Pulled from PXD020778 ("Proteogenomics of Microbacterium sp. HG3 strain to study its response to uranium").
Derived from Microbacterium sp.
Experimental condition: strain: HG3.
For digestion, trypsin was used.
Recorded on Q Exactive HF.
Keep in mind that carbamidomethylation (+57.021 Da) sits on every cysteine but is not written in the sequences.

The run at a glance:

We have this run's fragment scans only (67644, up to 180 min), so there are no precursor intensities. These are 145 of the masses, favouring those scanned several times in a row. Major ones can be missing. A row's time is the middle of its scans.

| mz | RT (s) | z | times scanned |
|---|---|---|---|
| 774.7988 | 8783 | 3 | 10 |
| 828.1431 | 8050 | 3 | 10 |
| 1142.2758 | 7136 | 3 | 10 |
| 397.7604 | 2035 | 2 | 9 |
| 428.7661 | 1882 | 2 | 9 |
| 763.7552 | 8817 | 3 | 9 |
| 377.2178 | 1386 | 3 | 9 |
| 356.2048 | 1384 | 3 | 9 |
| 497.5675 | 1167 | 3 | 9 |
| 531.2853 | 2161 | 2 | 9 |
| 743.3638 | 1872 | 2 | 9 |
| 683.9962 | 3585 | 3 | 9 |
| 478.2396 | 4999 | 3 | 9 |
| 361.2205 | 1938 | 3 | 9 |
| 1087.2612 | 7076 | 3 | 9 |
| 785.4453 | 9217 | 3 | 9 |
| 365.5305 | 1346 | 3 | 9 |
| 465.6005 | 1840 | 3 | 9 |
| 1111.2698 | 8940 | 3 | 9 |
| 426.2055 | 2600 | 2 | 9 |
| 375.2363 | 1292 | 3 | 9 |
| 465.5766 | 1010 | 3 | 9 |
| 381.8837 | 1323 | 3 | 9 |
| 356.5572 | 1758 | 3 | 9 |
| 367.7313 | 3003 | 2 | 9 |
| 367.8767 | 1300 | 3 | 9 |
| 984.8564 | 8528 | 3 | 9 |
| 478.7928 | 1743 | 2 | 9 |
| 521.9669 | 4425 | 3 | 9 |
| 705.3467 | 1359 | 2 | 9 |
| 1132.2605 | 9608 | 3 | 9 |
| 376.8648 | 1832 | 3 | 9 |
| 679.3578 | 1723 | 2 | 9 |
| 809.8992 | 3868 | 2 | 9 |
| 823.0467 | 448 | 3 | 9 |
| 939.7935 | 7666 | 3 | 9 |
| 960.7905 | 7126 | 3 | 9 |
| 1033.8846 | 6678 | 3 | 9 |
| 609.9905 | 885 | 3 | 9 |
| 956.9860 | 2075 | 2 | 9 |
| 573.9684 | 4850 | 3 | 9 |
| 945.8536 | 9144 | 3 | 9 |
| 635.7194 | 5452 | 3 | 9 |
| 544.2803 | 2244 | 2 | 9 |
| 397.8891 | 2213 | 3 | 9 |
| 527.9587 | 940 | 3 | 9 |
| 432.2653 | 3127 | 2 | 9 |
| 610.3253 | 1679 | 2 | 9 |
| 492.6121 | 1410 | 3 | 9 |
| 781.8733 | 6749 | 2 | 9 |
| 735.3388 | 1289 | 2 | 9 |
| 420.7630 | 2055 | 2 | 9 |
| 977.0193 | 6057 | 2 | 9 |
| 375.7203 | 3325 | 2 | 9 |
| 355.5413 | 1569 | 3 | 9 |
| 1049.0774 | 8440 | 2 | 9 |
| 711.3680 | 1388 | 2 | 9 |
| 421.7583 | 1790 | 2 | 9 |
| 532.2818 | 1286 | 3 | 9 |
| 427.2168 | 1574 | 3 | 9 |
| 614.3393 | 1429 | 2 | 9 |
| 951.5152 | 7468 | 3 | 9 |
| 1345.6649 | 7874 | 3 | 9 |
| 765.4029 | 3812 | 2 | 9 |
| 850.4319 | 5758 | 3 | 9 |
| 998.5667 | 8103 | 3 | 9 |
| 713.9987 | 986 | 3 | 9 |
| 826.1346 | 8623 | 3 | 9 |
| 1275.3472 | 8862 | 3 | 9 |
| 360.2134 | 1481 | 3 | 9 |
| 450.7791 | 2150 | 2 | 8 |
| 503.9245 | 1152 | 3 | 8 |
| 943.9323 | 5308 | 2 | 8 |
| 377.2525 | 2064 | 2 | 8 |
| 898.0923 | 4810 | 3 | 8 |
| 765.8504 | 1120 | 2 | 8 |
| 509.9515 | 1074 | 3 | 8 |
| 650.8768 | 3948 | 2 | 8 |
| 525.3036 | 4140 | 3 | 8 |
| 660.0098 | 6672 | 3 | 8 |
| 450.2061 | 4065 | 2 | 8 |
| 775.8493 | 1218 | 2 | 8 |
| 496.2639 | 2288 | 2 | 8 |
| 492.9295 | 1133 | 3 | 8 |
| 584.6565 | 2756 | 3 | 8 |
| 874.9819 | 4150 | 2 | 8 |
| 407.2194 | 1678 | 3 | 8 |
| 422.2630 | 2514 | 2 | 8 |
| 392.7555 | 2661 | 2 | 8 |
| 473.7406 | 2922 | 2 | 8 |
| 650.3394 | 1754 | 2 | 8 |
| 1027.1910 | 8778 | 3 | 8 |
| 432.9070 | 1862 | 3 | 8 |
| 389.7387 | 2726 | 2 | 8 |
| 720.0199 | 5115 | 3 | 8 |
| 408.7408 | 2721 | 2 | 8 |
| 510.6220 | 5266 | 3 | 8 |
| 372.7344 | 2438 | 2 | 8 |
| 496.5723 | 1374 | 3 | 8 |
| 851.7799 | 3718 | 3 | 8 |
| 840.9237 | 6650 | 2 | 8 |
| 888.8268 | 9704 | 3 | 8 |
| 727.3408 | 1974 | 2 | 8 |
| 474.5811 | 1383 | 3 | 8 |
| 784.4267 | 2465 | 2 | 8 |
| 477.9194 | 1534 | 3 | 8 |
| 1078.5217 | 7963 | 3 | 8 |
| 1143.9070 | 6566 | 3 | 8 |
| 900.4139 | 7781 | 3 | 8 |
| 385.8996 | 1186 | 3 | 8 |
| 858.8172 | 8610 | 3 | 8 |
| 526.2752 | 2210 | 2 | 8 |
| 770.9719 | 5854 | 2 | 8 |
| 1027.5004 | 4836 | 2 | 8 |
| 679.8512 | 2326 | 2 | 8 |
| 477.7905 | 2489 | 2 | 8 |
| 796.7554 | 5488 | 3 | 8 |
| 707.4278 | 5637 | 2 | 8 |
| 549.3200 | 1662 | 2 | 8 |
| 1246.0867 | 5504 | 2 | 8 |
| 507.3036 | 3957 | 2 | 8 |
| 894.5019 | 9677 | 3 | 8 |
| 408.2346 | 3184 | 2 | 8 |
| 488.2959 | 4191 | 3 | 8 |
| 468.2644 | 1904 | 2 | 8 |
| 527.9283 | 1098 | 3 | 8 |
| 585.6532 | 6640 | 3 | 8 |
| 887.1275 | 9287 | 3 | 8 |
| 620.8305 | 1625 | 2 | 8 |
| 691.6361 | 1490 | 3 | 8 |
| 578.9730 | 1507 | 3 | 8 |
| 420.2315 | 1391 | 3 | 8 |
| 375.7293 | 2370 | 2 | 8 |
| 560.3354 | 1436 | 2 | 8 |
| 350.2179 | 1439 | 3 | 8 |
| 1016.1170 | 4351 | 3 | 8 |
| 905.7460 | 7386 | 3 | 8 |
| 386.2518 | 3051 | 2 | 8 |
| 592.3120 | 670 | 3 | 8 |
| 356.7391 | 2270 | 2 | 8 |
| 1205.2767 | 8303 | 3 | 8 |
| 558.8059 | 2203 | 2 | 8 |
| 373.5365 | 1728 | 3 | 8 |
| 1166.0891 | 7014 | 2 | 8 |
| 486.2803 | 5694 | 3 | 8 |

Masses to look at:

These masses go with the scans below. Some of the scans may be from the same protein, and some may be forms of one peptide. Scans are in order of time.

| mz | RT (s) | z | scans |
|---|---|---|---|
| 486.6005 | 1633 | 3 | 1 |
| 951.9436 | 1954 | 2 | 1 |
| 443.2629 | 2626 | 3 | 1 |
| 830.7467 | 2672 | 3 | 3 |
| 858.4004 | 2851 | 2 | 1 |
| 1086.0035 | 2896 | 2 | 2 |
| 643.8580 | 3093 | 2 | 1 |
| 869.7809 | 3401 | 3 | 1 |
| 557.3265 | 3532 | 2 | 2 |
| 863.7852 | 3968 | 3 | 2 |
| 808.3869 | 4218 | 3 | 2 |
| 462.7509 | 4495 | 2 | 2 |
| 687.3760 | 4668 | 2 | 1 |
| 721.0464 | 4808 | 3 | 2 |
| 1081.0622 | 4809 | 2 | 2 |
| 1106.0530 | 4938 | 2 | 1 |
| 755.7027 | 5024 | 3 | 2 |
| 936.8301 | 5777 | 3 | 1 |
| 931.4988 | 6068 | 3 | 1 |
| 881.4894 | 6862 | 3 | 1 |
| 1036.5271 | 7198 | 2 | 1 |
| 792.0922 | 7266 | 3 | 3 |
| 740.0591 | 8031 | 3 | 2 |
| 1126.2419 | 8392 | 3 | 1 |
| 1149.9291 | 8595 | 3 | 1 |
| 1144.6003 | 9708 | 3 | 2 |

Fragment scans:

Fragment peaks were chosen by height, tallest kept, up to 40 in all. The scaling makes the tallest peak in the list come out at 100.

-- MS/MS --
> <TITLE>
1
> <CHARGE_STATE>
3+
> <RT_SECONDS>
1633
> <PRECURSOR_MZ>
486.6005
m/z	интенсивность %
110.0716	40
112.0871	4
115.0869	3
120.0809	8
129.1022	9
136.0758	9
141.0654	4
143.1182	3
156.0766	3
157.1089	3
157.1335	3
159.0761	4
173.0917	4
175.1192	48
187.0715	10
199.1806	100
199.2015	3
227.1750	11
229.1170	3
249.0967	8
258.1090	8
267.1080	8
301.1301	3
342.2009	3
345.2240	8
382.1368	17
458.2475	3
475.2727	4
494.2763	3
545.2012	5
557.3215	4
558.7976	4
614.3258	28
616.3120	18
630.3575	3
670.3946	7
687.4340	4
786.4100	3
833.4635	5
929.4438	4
Peak annotations: 175.1192: y1 +R; 475.2727: y4 +GSR; 494.2763: y8^2; 558.7976: y9^2 +E; 616.3120: y10^2 +D; 227.1750: b2 +LI; 342.2009: b3 +D; 157.1089: y1-H2O; 458.2475: y4-NH3; 670.3946: y6-NH3; 833.4635: y7-NH3; 199.1806: a2; 229.1170: int(ID); 249.0967: int(EH-H2O); 267.1080: int(EH); 301.1301: int(HY); 382.1368: int(DEH); 545.2012: int(DEHY); 110.0716: imm(H); 112.0871: imm(R-NH3); 136.0758: imm(Y)
Candidate: LIDEHYLVGSRR, probability 70% or LLDEHYLVGSRR, probability 30%
The I/L forms fit the peaks equally well.
From: Transcriptional regulator (NS220_18785, A0A147EME8, Microbacterium testaceum)

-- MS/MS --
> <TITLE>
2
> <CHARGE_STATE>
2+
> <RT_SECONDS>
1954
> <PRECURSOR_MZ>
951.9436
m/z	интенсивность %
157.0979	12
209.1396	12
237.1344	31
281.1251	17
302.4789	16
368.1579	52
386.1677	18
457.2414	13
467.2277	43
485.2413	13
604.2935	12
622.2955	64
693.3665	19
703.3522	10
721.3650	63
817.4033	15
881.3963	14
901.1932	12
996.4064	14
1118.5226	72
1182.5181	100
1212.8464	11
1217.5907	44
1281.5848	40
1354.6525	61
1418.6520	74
Peak annotations: 881.3963: y7; 1182.5181: y10 +SVD; 1281.5848: y11 +V; 1418.6520: y12 +H; 386.1677: b4; 485.2413: b5 +V; 622.2955: b6 +H; 721.3650: b7 +V; 1217.5907: y11-CH4SO; 1354.6525: y12-CH4SO; 281.1251: b3-H2O; 368.1579: b4-H2O; 467.2277: b5-H2O; 703.3522: b7-H2O; 1118.5226: b11-H2O; 157.0979: a2; 457.2414: a5; 693.3665: a7; 209.1396: int(VH-CO); 237.1344: int(VH)
Candidate: SPNSVHVSVDNFM(ox)NSPR, probability 90%

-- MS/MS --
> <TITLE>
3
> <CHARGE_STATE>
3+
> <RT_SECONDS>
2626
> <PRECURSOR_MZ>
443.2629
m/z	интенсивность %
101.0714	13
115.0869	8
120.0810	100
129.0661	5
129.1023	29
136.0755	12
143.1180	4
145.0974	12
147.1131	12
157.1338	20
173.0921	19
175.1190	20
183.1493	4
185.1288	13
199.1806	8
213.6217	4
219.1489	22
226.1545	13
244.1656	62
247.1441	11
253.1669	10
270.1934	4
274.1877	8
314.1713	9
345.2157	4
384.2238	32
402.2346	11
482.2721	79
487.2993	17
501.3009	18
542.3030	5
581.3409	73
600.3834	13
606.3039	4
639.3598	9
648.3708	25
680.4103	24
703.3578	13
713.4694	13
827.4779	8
Peak annotations: 147.1131: y1 +K; 244.1656: y2 +P; 345.2157: y3 +T; 402.2346: y4 +G; 501.3009: y5 +V; 648.3708: y6 +F; 270.1934: b2 +LR; 482.2721: b4 +PD; 581.3409: b5 +V; 680.4103: b6 +V; 827.4779: b7 +F; 129.1023: y1-H2O; 226.1545: y2-H2O; 384.2238: y4-H2O; 253.1669: b2-NH3; 175.1190: b3-H2O^2; 219.1489: int(VF-CO); 247.1441: int(VF); 314.1713: int(DVV); 120.0810: imm(F)
Candidate: LRPDVVFVGTPK, probability 99%

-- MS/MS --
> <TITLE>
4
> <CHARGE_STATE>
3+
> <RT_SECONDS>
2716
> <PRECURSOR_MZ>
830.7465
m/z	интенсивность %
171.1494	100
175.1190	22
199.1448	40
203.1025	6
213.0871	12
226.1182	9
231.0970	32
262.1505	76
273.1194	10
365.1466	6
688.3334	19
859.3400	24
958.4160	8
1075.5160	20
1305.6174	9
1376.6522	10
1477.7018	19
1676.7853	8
Peak annotations: 175.1190: y1 +R; 688.3334: y6; 1075.5160: y9 +GW(ox)K; 1305.6174: y11 +TE; 1376.6522: y12 +A; 1477.7018: y13 +T; 1676.7853: y15 +AQ; 199.1448: b2 +VV; 171.1494: a2; 203.1025: int(TE-CO); 213.0871: int(TE-H2O); 231.0970: int(TE); 273.1194: int(SGQ)
Candidate: VVSGQTEIAQTATEGW(ox)KAENAQR, probability 40%

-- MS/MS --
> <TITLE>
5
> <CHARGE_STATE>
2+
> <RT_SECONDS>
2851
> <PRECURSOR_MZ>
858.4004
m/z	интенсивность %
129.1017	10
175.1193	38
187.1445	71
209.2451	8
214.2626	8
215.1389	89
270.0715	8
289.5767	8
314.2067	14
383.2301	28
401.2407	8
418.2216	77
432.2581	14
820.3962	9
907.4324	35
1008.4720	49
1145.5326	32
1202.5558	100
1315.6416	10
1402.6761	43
Peak annotations: none made
Candidate: no reliable match

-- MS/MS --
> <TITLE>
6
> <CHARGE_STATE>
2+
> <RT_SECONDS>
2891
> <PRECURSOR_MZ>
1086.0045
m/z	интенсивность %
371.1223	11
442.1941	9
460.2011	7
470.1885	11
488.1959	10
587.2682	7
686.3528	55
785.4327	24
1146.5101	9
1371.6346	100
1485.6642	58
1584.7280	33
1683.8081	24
Peak annotations: 686.3528: y6; 785.4327: y7 +V; 1146.5101: y10 +MDD; 1371.6346: y12 +PQ; 1584.7280: y14 +VN; 1683.8081: y15 +V; 488.1959: b5; 587.2682: b6 +V; 1485.6642: b14; 371.1223: b4-H2O; 470.1885: b5-H2O; 460.2011: a5
Candidate: ESDGVVVNPQMDDVPAQQSR, probability 90%

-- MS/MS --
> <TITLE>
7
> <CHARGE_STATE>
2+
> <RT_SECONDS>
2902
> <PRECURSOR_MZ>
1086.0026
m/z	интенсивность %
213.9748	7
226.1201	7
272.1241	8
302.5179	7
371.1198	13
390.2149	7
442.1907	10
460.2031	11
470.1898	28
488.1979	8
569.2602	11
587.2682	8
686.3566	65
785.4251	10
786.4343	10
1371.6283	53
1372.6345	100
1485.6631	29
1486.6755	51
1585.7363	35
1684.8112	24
Same precursor as scan 6 and at about the same time. Recurring here: that scan's b5, b6, b14, y6, y7 and y12.
Peak annotations: 686.3566: y6; 785.4251: y7 +V; 1371.6283: y12; 488.1979: b5; 587.2682: b6 +V; 1485.6631: b14; 371.1198: b4-H2O; 470.1898: b5-H2O; 569.2602: b6-H2O; 460.2031: a5; 226.1201: int(PQ); 272.1241: int(DGV); 1486.6755: b14 isotope
Candidate: ESDGVVVNPQMDDVPAQQSR, probability 90%

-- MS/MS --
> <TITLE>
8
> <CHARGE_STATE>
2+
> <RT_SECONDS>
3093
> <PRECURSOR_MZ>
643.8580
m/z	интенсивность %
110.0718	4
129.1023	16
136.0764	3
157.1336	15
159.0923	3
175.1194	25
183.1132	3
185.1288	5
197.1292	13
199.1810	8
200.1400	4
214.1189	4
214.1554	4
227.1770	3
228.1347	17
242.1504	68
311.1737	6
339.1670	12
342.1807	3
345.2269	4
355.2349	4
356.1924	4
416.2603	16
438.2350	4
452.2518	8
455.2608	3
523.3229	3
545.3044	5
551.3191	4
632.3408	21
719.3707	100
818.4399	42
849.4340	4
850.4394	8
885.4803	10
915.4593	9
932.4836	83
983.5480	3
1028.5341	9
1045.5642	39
Peak annotations: 175.1194: y1 +R; 345.2269: y3 +GL; 416.2603: y4 +A; 545.3044: y5 +E; 632.3408: y6 +S; 719.3707: y7 +S; 818.4399: y8 +V; 932.4836: y9 +N; 1045.5642: y10 +L; 242.1504: b3 +GAI; 355.2349: b4 +L; 915.4593: y9-NH3; 1028.5341: y10-NH3; 452.2518: b5-NH3; 551.3191: b6-NH3; 214.1554: a3; 157.1336: int(AI-CO); 185.1288: int(AI); 199.1810: int(IL-CO); 200.1400: int(LN-CO); 214.1189: int(NV); 227.1770: int(IL); 228.1347: int(LN)
Candidate: GAILNVSSEAGLR, probability 99%

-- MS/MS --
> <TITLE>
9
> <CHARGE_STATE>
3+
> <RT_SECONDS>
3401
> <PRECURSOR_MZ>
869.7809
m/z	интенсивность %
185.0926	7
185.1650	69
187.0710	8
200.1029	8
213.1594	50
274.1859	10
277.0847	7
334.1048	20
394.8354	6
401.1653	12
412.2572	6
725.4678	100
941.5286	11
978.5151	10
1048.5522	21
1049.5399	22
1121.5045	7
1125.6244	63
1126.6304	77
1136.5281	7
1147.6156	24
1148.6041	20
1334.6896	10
Peak annotations: 274.1859: y2 +VR; 725.4678: y6; 941.5286: y8 +TD; 1125.6244: y10 +PS; 213.1594: b2 +VI; 412.2572: b4 +AQ; 1048.5522: b10; 1147.6156: b11 +V; 185.1650: a2; 185.0926: int(PS); 187.0710: int(EG); 200.1029: int(AQ); 277.0847: int(EM(ox)); 334.1048: int(GEM(ox)); 401.1653: int(PSTD); 1126.6304: y10 isotope
Candidate: VIAQIEGHEAVGEM(ox)PSTDPQLIVR via the M+2 peak, probability 90%

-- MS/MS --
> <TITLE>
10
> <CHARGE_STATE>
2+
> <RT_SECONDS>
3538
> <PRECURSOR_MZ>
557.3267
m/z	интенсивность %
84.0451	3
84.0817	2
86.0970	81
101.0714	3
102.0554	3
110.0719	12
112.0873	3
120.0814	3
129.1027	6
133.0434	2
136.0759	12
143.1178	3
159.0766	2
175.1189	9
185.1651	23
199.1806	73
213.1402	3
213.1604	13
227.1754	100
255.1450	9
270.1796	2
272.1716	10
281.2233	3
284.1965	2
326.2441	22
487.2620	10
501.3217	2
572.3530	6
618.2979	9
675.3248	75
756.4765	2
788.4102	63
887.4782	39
Peak annotations: 175.1189: y1 +R; 272.1716: y2 +P; 487.2620: y4 +SQ; 618.2979: y5 +M; 675.3248: y6 +G; 788.4102: y7 +L; 887.4782: y8 +V; 227.1754: b2 +LL; 326.2441: b3 +V; 255.1450: y2-NH3; 199.1806: a2; 185.1651: int(LV-CO); 213.1604: int(LV); 270.1796: int(VLG); 84.0451: imm(Q-NH3); 86.0970: imm(L/I); 101.0714: imm(Q); 112.0873: imm(R-NH3)
Candidate: LLVLGMSQPR, probability 99%

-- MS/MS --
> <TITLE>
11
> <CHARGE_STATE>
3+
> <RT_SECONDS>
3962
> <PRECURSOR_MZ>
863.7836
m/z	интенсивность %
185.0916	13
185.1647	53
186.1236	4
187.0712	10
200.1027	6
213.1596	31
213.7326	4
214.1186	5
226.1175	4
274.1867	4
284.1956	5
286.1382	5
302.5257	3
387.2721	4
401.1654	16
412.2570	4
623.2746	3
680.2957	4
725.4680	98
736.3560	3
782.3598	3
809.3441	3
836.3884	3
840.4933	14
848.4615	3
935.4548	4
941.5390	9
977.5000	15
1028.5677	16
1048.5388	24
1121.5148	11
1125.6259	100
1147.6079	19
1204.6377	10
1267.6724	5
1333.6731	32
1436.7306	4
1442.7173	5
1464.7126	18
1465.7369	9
Peak annotations: 274.1867: y2 +VR; 387.2721: y3 +I; 725.4680: y6 +PQL; 840.4933: y7 +D; 941.5390: y8 +T; 1028.5677: y9 +S; 1125.6259: y10 +P; 1442.7173: y13 +GEM; 213.1596: b2 +VI; 284.1956: b3 +A; 412.2570: b4 +Q; 848.4615: b8; 977.5000: b9 +E; 1048.5388: b10 +A; 1147.6079: b11 +V; 1204.6377: b12 +G; 1333.6731: b13 +E; 1464.7126: b14 +M; 185.1647: a2; 185.0916: int(PS); 187.0712: int(EG); 200.1027: int(AQ); 226.1175: int(PQ); 286.1382: int(VGE); 401.1654: int(PSTD)
Candidate: VIAQIEGHEAVGEMPSTDPQLIVR, probability 99%

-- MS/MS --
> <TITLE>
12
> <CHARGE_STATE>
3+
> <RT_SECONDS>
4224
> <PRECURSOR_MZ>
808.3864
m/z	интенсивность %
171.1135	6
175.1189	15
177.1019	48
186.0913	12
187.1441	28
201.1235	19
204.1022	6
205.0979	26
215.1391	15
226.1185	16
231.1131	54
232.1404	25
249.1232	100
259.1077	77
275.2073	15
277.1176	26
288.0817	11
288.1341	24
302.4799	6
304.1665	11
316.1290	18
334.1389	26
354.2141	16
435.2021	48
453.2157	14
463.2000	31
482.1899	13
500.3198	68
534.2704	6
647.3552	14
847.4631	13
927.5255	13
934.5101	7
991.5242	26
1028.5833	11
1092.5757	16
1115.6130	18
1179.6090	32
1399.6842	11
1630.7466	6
Peak annotations: 275.2073: y2 +KK; 500.3198: y4 +PQ; 647.3552: y5 +M(ox); 847.4631: y7 +SI; 934.5101: y8 +S; 991.5242: y9 +G; 1092.5757: y10 +T; 1179.6090: y11 +S; 1399.6842: y13 +GY; 277.1176: b2 +EF; 334.1389: b3 +G; 927.5255: y9-CH4SO; 1115.6130: y11-CH4SO; 259.1077: b2-H2O; 316.1290: b3-H2O; 463.2000: b4-H2O; 249.1232: a2; 177.1019: int(FG-CO); 187.1441: int(TL-CO); 201.1235: int(VT); 205.0979: int(FG); 215.1391: int(TL); 226.1185: int(PQ); 288.0817: int(DDG); 304.1665: int(GFV); 354.2141: int(PQK)
Candidate: EFGFVTLDDGYSTGSSIM(ox)PQKK, probability 99%
From: Argininosuccinate lyase (argH, A0AAD3X464, Microbacterium maritypicum)

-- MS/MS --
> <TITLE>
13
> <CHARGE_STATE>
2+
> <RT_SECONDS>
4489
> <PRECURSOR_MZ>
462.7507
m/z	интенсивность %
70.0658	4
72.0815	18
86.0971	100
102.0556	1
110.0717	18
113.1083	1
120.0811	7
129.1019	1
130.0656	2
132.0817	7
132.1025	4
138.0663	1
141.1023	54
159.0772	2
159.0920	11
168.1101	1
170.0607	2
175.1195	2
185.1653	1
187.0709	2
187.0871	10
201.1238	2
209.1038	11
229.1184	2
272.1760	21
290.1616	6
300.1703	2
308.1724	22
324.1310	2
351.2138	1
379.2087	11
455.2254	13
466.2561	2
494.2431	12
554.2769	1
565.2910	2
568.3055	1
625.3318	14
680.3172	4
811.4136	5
Peak annotations: 132.1025: y1 +L; 455.2254: y4 +HAD; 568.3055: y5 +L; 625.3318: y6 +G; 811.4136: y7 +W; 300.1703: b2 +LW; 229.1184: y2-H2O; 272.1760: a2; 159.0772: int(AD-CO); 187.0709: int(AD); 209.1038: int(HA); 308.1724: int(GLH); 324.1310: int(HAD); 379.2087: int(GLHA); 86.0971: imm(L/I); 110.0717: imm(H); 159.0920: imm(W)
Candidate: LWGLHADL, probability 99%
From: Glycosyltransferase (NMQ05_11515, A0ACD4B2G7, Microbacterium maritypicum)

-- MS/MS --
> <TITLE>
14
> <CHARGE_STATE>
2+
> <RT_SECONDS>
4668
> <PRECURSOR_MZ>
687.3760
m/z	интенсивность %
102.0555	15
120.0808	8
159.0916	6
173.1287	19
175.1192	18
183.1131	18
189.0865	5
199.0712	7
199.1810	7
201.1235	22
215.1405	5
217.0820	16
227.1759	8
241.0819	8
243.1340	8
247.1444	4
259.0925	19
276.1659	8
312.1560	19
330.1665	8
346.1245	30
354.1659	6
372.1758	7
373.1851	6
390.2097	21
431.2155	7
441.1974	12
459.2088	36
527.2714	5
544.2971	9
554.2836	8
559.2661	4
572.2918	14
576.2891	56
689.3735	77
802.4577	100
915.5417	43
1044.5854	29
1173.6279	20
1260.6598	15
Peak annotations: 175.1192: y1 +R; 276.1659: y2 +T; 390.2097: y3 +N; 576.2891: y4 +W; 689.3735: y5 +L; 802.4577: y6 +I; 915.5417: y7 +I; 1044.5854: y8 +E; 1173.6279: y9 +E; 1260.6598: y10 +S; 201.1235: b2 +LS; 330.1665: b3 +E; 459.2088: b4 +E; 572.2918: b5 +I; 373.1851: y3-NH3; 559.2661: y4-NH3; 183.1131: b2-H2O; 312.1560: b3-H2O; 441.1974: b4-H2O; 554.2836: b5-H2O; 173.1287: a2; 431.2155: a4; 544.2971: a5; 189.0865: int(SE-CO); 199.0712: int(SE-H2O); 199.1810: int(II-CO); 215.1405: int(EI-CO); 217.0820: int(SE); 227.1759: int(II); 241.0819: int(EE-H2O); 243.1340: int(EI); 259.0925: int(EE); 346.1245: int(SEE); 354.1659: int(EEI-H2O); 372.1758: int(EEI); 102.0555: imm(E); 159.0916: imm(W)
Candidate: LSEEIILWNTR, probability 99%
From: Argininosuccinate lyase (argH, A0AAD3X464, Microbacterium maritypicum)

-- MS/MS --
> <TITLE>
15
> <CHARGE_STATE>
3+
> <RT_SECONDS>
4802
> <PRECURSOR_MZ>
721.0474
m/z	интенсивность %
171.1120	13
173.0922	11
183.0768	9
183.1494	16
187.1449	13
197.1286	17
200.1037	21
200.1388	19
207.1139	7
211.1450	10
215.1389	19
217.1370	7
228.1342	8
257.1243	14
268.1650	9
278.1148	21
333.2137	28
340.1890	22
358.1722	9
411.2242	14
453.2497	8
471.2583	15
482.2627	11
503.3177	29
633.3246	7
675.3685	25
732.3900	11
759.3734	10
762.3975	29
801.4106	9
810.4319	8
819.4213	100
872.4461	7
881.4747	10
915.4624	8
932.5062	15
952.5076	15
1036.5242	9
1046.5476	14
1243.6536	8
Peak annotations: 333.2137: y3 +SVK; 503.3177: y5 +GL; 675.3685: y7 +GD; 762.3975: y8 +S; 819.4213: y9 +G; 932.5062: y10 +L; 1046.5476: y11 +N; 215.1389: b2 +LT; 471.2583: b5 +AGQ; 810.4319: b8 +PLE; 881.4747: b9 +A; 952.5076: b10 +A; 801.4106: y9-H2O; 197.1286: b2-H2O; 268.1650: b3-H2O; 453.2497: b5-H2O; 187.1449: a2; 171.1120: int(LG); 173.0922: int(TA); 183.1494: int(PL-CO); 200.1388: int(NL-CO); 211.1450: int(PL); 228.1342: int(NL); 257.1243: int(AGQ); 278.1148: int(YN); 340.1890: int(PLE); 358.1722: int(TAGQ); 411.2242: int(PLEA); 482.2627: int(PLEAA)
Candidate: LTAGQPLEAAYNLGSGDGLSVK, probability 90%

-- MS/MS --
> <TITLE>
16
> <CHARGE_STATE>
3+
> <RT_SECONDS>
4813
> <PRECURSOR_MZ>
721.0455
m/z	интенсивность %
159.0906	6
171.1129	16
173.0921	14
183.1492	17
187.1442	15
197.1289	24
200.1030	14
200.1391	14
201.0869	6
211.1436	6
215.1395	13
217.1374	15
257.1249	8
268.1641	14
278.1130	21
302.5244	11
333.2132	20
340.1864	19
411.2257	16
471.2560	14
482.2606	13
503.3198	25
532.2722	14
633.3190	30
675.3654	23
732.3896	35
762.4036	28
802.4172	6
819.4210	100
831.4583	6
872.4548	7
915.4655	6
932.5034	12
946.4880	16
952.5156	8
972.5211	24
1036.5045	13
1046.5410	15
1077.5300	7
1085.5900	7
The same precursor as scan 15 and at about the same time. The peaks in common include scan 15's b10, y3, y5, y7, y8, y9, y10 and y11.
Peak annotations: 333.2132: y3 +SVK; 503.3198: y5 +GL; 675.3654: y7 +GD; 762.4036: y8 +S; 819.4210: y9 +G; 932.5034: y10 +L; 1046.5410: y11 +N; 215.1395: b2 +LT; 471.2560: b5 +AGQ; 952.5156: b10; 197.1289: b2-H2O; 268.1641: b3-H2O; 187.1442: a2; 171.1129: int(LG); 173.0921: int(TA); 183.1492: int(PL-CO); 201.0869: int(EA); 211.1436: int(PL); 257.1249: int(AGQ); 278.1130: int(YN); 340.1864: int(PLE); 411.2257: int(PLEA); 482.2606: int(PLEAA)
Candidate: LTAGQPLEAAYNLGSGDGLSVK, probability 90%

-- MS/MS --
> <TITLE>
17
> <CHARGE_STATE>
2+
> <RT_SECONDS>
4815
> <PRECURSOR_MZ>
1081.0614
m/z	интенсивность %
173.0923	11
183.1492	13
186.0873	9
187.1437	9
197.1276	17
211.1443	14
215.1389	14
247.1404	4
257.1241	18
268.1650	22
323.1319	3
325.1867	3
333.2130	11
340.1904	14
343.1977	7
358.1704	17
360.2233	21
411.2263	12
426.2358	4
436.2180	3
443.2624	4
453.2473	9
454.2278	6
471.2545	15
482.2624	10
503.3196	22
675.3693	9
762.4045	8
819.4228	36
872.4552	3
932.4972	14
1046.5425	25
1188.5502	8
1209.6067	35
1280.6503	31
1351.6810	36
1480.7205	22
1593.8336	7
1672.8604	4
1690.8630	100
The same neutral mass as scan 16, at another charge and at about the same time. The peaks in common include that scan's b5, y3, y5, y7, y8, y9, y10 and y11.
Peak annotations: 333.2130: y3 +SVK; 503.3196: y5 +GL; 675.3693: y7 +GD; 762.4045: y8 +S; 819.4228: y9 +G; 932.4972: y10 +L; 1046.5425: y11 +N; 1209.6067: y12 +Y; 1280.6503: y13 +A; 1351.6810: y14 +A; 1480.7205: y15 +E; 1593.8336: y16 +L; 1690.8630: y17 +P; 215.1389: b2 +LT; 343.1977: b4 +AG; 471.2545: b5 +Q; 1672.8604: y17-H2O; 197.1276: b2-H2O; 268.1650: b3-H2O; 325.1867: b4-H2O; 453.2473: b5-H2O; 454.2278: b5-NH3; 187.1437: a2; 443.2624: a5; 173.0923: int(TA); 183.1492: int(PL-CO); 186.0873: int(GQ); 211.1443: int(PL); 257.1241: int(AGQ); 358.1704: int(TAGQ); 411.2263: int(PLEA); 482.2624: int(PLEAA)
Candidate: LTAGQPLEAAYNLGSGDGLSVK, probability 99%

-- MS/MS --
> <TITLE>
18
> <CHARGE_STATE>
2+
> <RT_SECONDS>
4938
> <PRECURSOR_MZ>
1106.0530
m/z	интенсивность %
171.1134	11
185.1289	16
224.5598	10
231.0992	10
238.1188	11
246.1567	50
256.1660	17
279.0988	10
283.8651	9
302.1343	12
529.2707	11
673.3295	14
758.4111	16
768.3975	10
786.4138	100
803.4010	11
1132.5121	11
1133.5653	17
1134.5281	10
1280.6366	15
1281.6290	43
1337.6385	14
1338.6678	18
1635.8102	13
Peak annotations: 673.3295: b6; 786.4138: b7 +L; 1133.5653: b10 +PSY; 1280.6366: b11 +F; 768.3975: b7-H2O; 302.1343: int(TEA)
Candidate: ERSQATLPSYFGPTVTEAVSA, probability 90%

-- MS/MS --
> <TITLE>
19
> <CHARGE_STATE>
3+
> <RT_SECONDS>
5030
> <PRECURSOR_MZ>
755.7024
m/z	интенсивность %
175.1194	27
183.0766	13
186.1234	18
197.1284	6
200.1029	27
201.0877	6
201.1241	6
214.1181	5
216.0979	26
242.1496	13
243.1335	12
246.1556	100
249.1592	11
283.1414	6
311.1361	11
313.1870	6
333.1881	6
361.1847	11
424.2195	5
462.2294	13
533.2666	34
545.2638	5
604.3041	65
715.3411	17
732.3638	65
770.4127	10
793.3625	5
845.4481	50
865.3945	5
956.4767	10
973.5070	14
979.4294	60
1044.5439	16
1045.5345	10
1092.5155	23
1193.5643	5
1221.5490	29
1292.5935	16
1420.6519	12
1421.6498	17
Peak annotations: 175.1194: y1 +R; 246.1556: y2 +A; 361.1847: y3 +D; 462.2294: y4 +T; 533.2666: y5 +A; 604.3041: y6 +A; 732.3638: y7 +Q; 845.4481: y8 +L; 973.5070: y9 +Q; 1044.5439: y10 +A; 793.3625: b6; 979.4294: b8 +AD; 1092.5155: b9 +L; 1221.5490: b10 +E; 1292.5935: b11 +A; 1420.6519: b12 +Q; 715.3411: y7-NH3; 956.4767: y9-NH3; 249.1592: a2; 1193.5643: a10; 183.0766: int(EA-H2O); 200.1029: int(AQ); 201.0877: int(EA); 242.1496: int(QL); 243.1335: int(LE); 313.1870: int(AQL); 1421.6498: b12 isotope
Candidate: YLNRDMADLEAQLQAATDAR, probability 99%

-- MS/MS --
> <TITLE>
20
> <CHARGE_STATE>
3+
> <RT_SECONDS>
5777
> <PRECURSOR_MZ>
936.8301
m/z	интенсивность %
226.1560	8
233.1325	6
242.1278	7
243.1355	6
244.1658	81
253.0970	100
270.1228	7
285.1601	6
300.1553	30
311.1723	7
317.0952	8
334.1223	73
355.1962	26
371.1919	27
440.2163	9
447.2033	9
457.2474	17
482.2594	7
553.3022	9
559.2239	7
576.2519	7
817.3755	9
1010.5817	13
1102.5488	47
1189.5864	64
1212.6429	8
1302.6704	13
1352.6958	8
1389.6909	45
Peak annotations: 244.1658: y2 +PK; 1010.5817: y10; 1212.6429: y12 +MA; 334.1223: b2 +WM(ox); 447.2033: b3 +I; 576.2519: b4 +E; 226.1560: y2-H2O; 355.1962: y3-H2O; 270.1228: b2-CH4SO
Candidate: WM(ox)IEVQGVPADRVVMAPLGGLTVEPK, probability 60%

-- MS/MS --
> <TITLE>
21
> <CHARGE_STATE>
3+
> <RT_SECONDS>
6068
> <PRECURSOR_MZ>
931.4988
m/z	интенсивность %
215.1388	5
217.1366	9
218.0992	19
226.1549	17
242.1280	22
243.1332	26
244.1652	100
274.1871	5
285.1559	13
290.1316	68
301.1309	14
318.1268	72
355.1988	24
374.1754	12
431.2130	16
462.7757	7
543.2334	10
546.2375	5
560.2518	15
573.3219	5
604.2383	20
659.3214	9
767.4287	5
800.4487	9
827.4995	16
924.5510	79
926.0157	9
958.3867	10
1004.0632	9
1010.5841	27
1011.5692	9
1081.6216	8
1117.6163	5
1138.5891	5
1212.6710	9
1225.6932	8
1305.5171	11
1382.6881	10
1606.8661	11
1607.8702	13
Peak annotations: 244.1652: y2 +PK; 573.3219: y5 +TVE; 800.4487: y8 +GGL; 1010.5841: y10 +PL; 1081.6216: y11 +A; 1212.6710: y12 +M; 318.1268: b2 +WM; 431.2130: b3 +I; 560.2518: b4 +E; 659.3214: b5 +V; 1382.6881: b12; 226.1549: y2-H2O; 355.1988: y3-H2O; 290.1316: a2; 215.1388: int(LT); 243.1332: int(IE); 285.1559: int(VQG); 374.1754: int(MIE)
Candidate: WMIEVQGVPADRVVMAPLGGLTVEPK, probability 90%

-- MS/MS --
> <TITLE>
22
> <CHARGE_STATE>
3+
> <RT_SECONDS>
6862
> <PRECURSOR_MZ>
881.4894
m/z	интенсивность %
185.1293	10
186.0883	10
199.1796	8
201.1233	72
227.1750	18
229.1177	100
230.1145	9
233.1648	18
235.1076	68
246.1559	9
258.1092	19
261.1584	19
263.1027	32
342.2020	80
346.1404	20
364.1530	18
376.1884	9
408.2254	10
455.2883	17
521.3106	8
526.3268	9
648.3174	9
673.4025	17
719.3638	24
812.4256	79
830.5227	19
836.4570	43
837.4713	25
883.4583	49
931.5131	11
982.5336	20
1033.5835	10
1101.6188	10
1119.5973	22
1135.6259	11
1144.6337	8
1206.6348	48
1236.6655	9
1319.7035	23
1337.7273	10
Peak annotations: 812.4256: y8; 883.4583: y9 +A; 982.5336: y10 +V; 1119.5973: y11 +H; 1206.6348: y12 +S; 1319.7035: y13 +I; 229.1177: b2 +DL; 342.2020: b3 +L; 455.2883: b4 +L; 526.3268: b5 +A; 201.1233: a2; 185.1293: int(LA); 199.1796: int(LL-CO); 227.1750: int(LL); 230.1145: int(AGT); 258.1092: int(EQ)
Candidate: DLLLAAGEQSVLLISHVAPPAGTVDR, probability 90%

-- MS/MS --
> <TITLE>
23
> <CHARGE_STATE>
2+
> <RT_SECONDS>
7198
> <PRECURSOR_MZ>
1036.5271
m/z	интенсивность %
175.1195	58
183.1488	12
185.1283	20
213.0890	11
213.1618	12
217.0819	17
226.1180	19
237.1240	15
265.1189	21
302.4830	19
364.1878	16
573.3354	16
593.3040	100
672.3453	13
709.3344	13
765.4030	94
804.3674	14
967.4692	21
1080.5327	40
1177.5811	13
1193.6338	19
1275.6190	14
Peak annotations: none made
Candidate: no confident match

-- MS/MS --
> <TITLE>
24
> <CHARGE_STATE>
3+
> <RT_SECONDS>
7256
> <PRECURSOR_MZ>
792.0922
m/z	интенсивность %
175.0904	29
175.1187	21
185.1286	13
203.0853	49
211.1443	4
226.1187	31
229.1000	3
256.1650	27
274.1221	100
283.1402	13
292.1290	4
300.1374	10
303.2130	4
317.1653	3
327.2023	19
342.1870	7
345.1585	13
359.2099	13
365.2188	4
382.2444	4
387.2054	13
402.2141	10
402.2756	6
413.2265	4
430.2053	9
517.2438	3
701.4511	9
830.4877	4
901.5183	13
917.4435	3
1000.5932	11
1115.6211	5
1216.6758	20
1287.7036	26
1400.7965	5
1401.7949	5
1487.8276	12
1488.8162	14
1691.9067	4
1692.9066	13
Peak annotations: 175.1187: y1 +R; 303.2130: y2 +K; 402.2756: y3 +V; 701.4511: y5 +WL; 830.4877: y6 +E; 901.5183: y7 +A; 1000.5932: y8 +V; 1115.6211: y9 +D; 1216.6758: y10 +T; 1287.7036: y11 +A; 1400.7965: y12 +L; 1487.8276: y13 +S; 1691.9067: y15 +GF; 203.0853: b2 +MA; 274.1221: b3 +A; 387.2054: b4 +L; 175.0904: a2; 359.2099: a4; 185.1286: int(AL); 226.1187: int(PQ); 256.1650: int(AAL); 283.1402: int(PQG); 292.1290: int(GFS); 327.2023: int(AALA); 430.2053: int(PQGF); 517.2438: int(PQGFS); 1401.7949: y12 isotope
Candidate: MAALAPQGFSLATDVAEWLVKR, probability 99%
From: Argininosuccinate lyase (argH, A0AAD3X464, Microbacterium maritypicum)

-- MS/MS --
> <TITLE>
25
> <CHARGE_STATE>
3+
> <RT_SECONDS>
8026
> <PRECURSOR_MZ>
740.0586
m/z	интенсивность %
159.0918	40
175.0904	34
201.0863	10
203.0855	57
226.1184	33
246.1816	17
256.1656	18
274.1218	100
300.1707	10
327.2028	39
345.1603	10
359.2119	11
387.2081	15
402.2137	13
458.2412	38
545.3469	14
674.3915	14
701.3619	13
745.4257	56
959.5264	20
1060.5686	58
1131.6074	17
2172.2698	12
Relative to scan 24, the neutral mass is about 156.10 Da lighter. The peaks in common include that scan's b2, b3 and b4. Shifted by that mass: scan 24's y3 to 246.1816 (y2 here), y5 to 545.3469 (y4 here), y6 to 674.3915 (y5 here), y7 to 745.4257 (y6 here), y9 to 959.5264 (y8 here).
Peak annotations: 246.1816: y2 +VK; 545.3469: y4 +WL; 674.3915: y5 +E; 745.4257: y6 +A; 959.5264: y8 +DV; 1060.5686: y9 +T; 1131.6074: y10 +A; 203.0855: b2 +MA; 274.1218: b3 +A; 387.2081: b4 +L; 458.2412: b5 +A; 175.0904: a2; 359.2119: a4; 201.0863: int(AE); 226.1184: int(PQ); 256.1656: int(AAL); 300.1707: int(WL); 327.2028: int(AALA); 159.0918: imm(W)
Candidate: MAALAPQGFSLATDVAEWLVK, probability 99%
From: Argininosuccinate lyase (argH, A0AAD3X464, Microbacterium maritypicum)

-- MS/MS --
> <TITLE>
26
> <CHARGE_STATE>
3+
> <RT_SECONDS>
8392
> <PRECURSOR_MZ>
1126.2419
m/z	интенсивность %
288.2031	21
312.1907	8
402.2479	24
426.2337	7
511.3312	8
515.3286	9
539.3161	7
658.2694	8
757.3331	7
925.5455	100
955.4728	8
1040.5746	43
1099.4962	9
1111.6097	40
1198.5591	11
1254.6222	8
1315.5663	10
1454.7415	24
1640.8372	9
Peak annotations: 402.2479: y4; 515.3286: y5 +L; 925.5455: y9; 1040.5746: y10 +D; 1111.6097: y11 +A; 1454.7415: y14 +DDL; 1640.8372: y16 +SV; 658.2694: b6; 757.3331: b7 +V; 1198.5591: b11; 312.1907: int(PLT); 426.2337: int(PLTN); 539.3161: int(PLTNL)
Candidate: NLDDAEVEQLAPLTNLSVDDLADPEALLGAVR, probability 90%

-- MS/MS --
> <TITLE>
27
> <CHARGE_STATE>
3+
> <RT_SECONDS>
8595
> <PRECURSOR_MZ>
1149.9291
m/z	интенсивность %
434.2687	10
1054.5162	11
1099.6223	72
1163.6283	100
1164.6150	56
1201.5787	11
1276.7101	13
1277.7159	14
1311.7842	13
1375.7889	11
Peak annotations: 1163.6283: y11; 1276.7101: y12 +L; 1375.7889: y13 +V; 1054.5162: b9; 1201.5787: b10 +F; 1311.7842: y13-CH4SO; 1277.7159: y12 isotope
Candidate: DLQEDKEPVFDSVQTLEVVLPAFAGM(ox)IATLR, probability 60%
From: Argininosuccinate lyase (argH, A0AAD3X464, Microbacterium maritypicum), if the peptide is right

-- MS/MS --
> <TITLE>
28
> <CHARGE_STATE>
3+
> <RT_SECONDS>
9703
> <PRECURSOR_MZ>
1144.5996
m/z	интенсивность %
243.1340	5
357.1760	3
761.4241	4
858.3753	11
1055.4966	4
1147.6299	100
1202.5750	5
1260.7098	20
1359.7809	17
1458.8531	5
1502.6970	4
Peak annotations: 761.4241: y7; 1147.6299: y11; 1260.7098: y12 +L; 1359.7809: y13 +V; 1458.8531: y14 +V; 357.1760: b3 +DLQ; 858.3753: b7; 1502.6970: b13; 243.1340: int(LE)
Candidate: DLQEDKEPVFDSVQTLEVVLPAFAGMIATLR, probability 90%
From: Argininosuccinate lyase (argH, A0AAD3X464, Microbacterium maritypicum)

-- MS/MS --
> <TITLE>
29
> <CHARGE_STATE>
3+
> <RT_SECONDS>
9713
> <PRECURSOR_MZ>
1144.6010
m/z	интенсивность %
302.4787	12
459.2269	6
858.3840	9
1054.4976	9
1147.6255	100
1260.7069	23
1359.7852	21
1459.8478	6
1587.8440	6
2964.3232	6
The same precursor as scan 28 and at about the same time. Shared peaks include scan 28's b7, y11, y12 and y13.
Peak annotations: 1147.6255: y11; 1260.7069: y12 +L; 1359.7852: y13 +V; 858.3840: b7; 1054.4976: b9 +PV
Candidate: DLQEDKEPVFDSVQTLEVVLPAFAGMIATLR, probability 60%
From: Argininosuccinate lyase (argH, A0AAD3X464, Microbacterium maritypicum), if the peptide is right

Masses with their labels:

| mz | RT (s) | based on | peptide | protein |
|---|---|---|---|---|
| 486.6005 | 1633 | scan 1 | LIDEHYLVGSRR (I or L uncertain) | Transcriptional regulator (A0A147EME8) |
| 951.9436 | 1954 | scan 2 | SPNSVHVSVDNFM(ox)NSPR | - |
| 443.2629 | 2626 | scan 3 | LRPDVVFVGTPK | - |
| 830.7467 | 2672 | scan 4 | VVSGQTEIAQTATEGW(ox)KAENAQR (only a guess) | - |
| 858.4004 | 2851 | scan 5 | unknown | - |
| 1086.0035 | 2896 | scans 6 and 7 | ESDGVVVNPQMDDVPAQQSR | - |
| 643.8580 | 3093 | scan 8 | GAILNVSSEAGLR | - |
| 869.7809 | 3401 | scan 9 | VIAQIEGHEAVGEM(ox)PSTDPQLIVR via the M+2 peak | - |
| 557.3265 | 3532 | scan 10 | LLVLGMSQPR | - |
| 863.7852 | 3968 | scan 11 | VIAQIEGHEAVGEMPSTDPQLIVR | - |
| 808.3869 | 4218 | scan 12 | EFGFVTLDDGYSTGSSIM(ox)PQKK | argH |
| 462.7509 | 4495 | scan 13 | LWGLHADL | Glycosyltransferase (A0ACD4B2G7) |
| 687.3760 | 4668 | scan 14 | LSEEIILWNTR | argH |
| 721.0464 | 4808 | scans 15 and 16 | LTAGQPLEAAYNLGSGDGLSVK | - |
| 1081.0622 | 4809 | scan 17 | LTAGQPLEAAYNLGSGDGLSVK | - |
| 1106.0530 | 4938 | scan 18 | ERSQATLPSYFGPTVTEAVSA | - |
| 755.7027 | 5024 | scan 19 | YLNRDMADLEAQLQAATDAR | - |
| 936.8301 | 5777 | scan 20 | WM(ox)IEVQGVPADRVVMAPLGGLTVEPK (uncertain) | - |
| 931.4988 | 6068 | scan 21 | WMIEVQGVPADRVVMAPLGGLTVEPK | - |
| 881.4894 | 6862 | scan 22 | DLLLAAGEQSVLLISHVAPPAGTVDR | - |
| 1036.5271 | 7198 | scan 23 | unknown | - |
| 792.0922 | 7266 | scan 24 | MAALAPQGFSLATDVAEWLVKR | argH |
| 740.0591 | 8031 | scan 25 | MAALAPQGFSLATDVAEWLVK | argH |
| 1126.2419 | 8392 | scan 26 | NLDDAEVEQLAPLTNLSVDDLADPEALLGAVR | - |
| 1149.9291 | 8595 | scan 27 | DLQEDKEPVFDSVQTLEVVLPAFAGM(ox)IATLR (uncertain) | argH, if the peptide is right |
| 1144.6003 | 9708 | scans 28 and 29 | DLQEDKEPVFDSVQTLEVVLPAFAGMIATLR | argH |

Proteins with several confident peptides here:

- Scans 12, 14, 24, 25 and 28: 5 peptides of Argininosuccinate lyase (argH, A0AAD3X464, Microbacterium maritypicum). These scans cover residues 263-295, 331-361 and 367-388 of its 476 residues. Scans 27 and 29 may belong here too.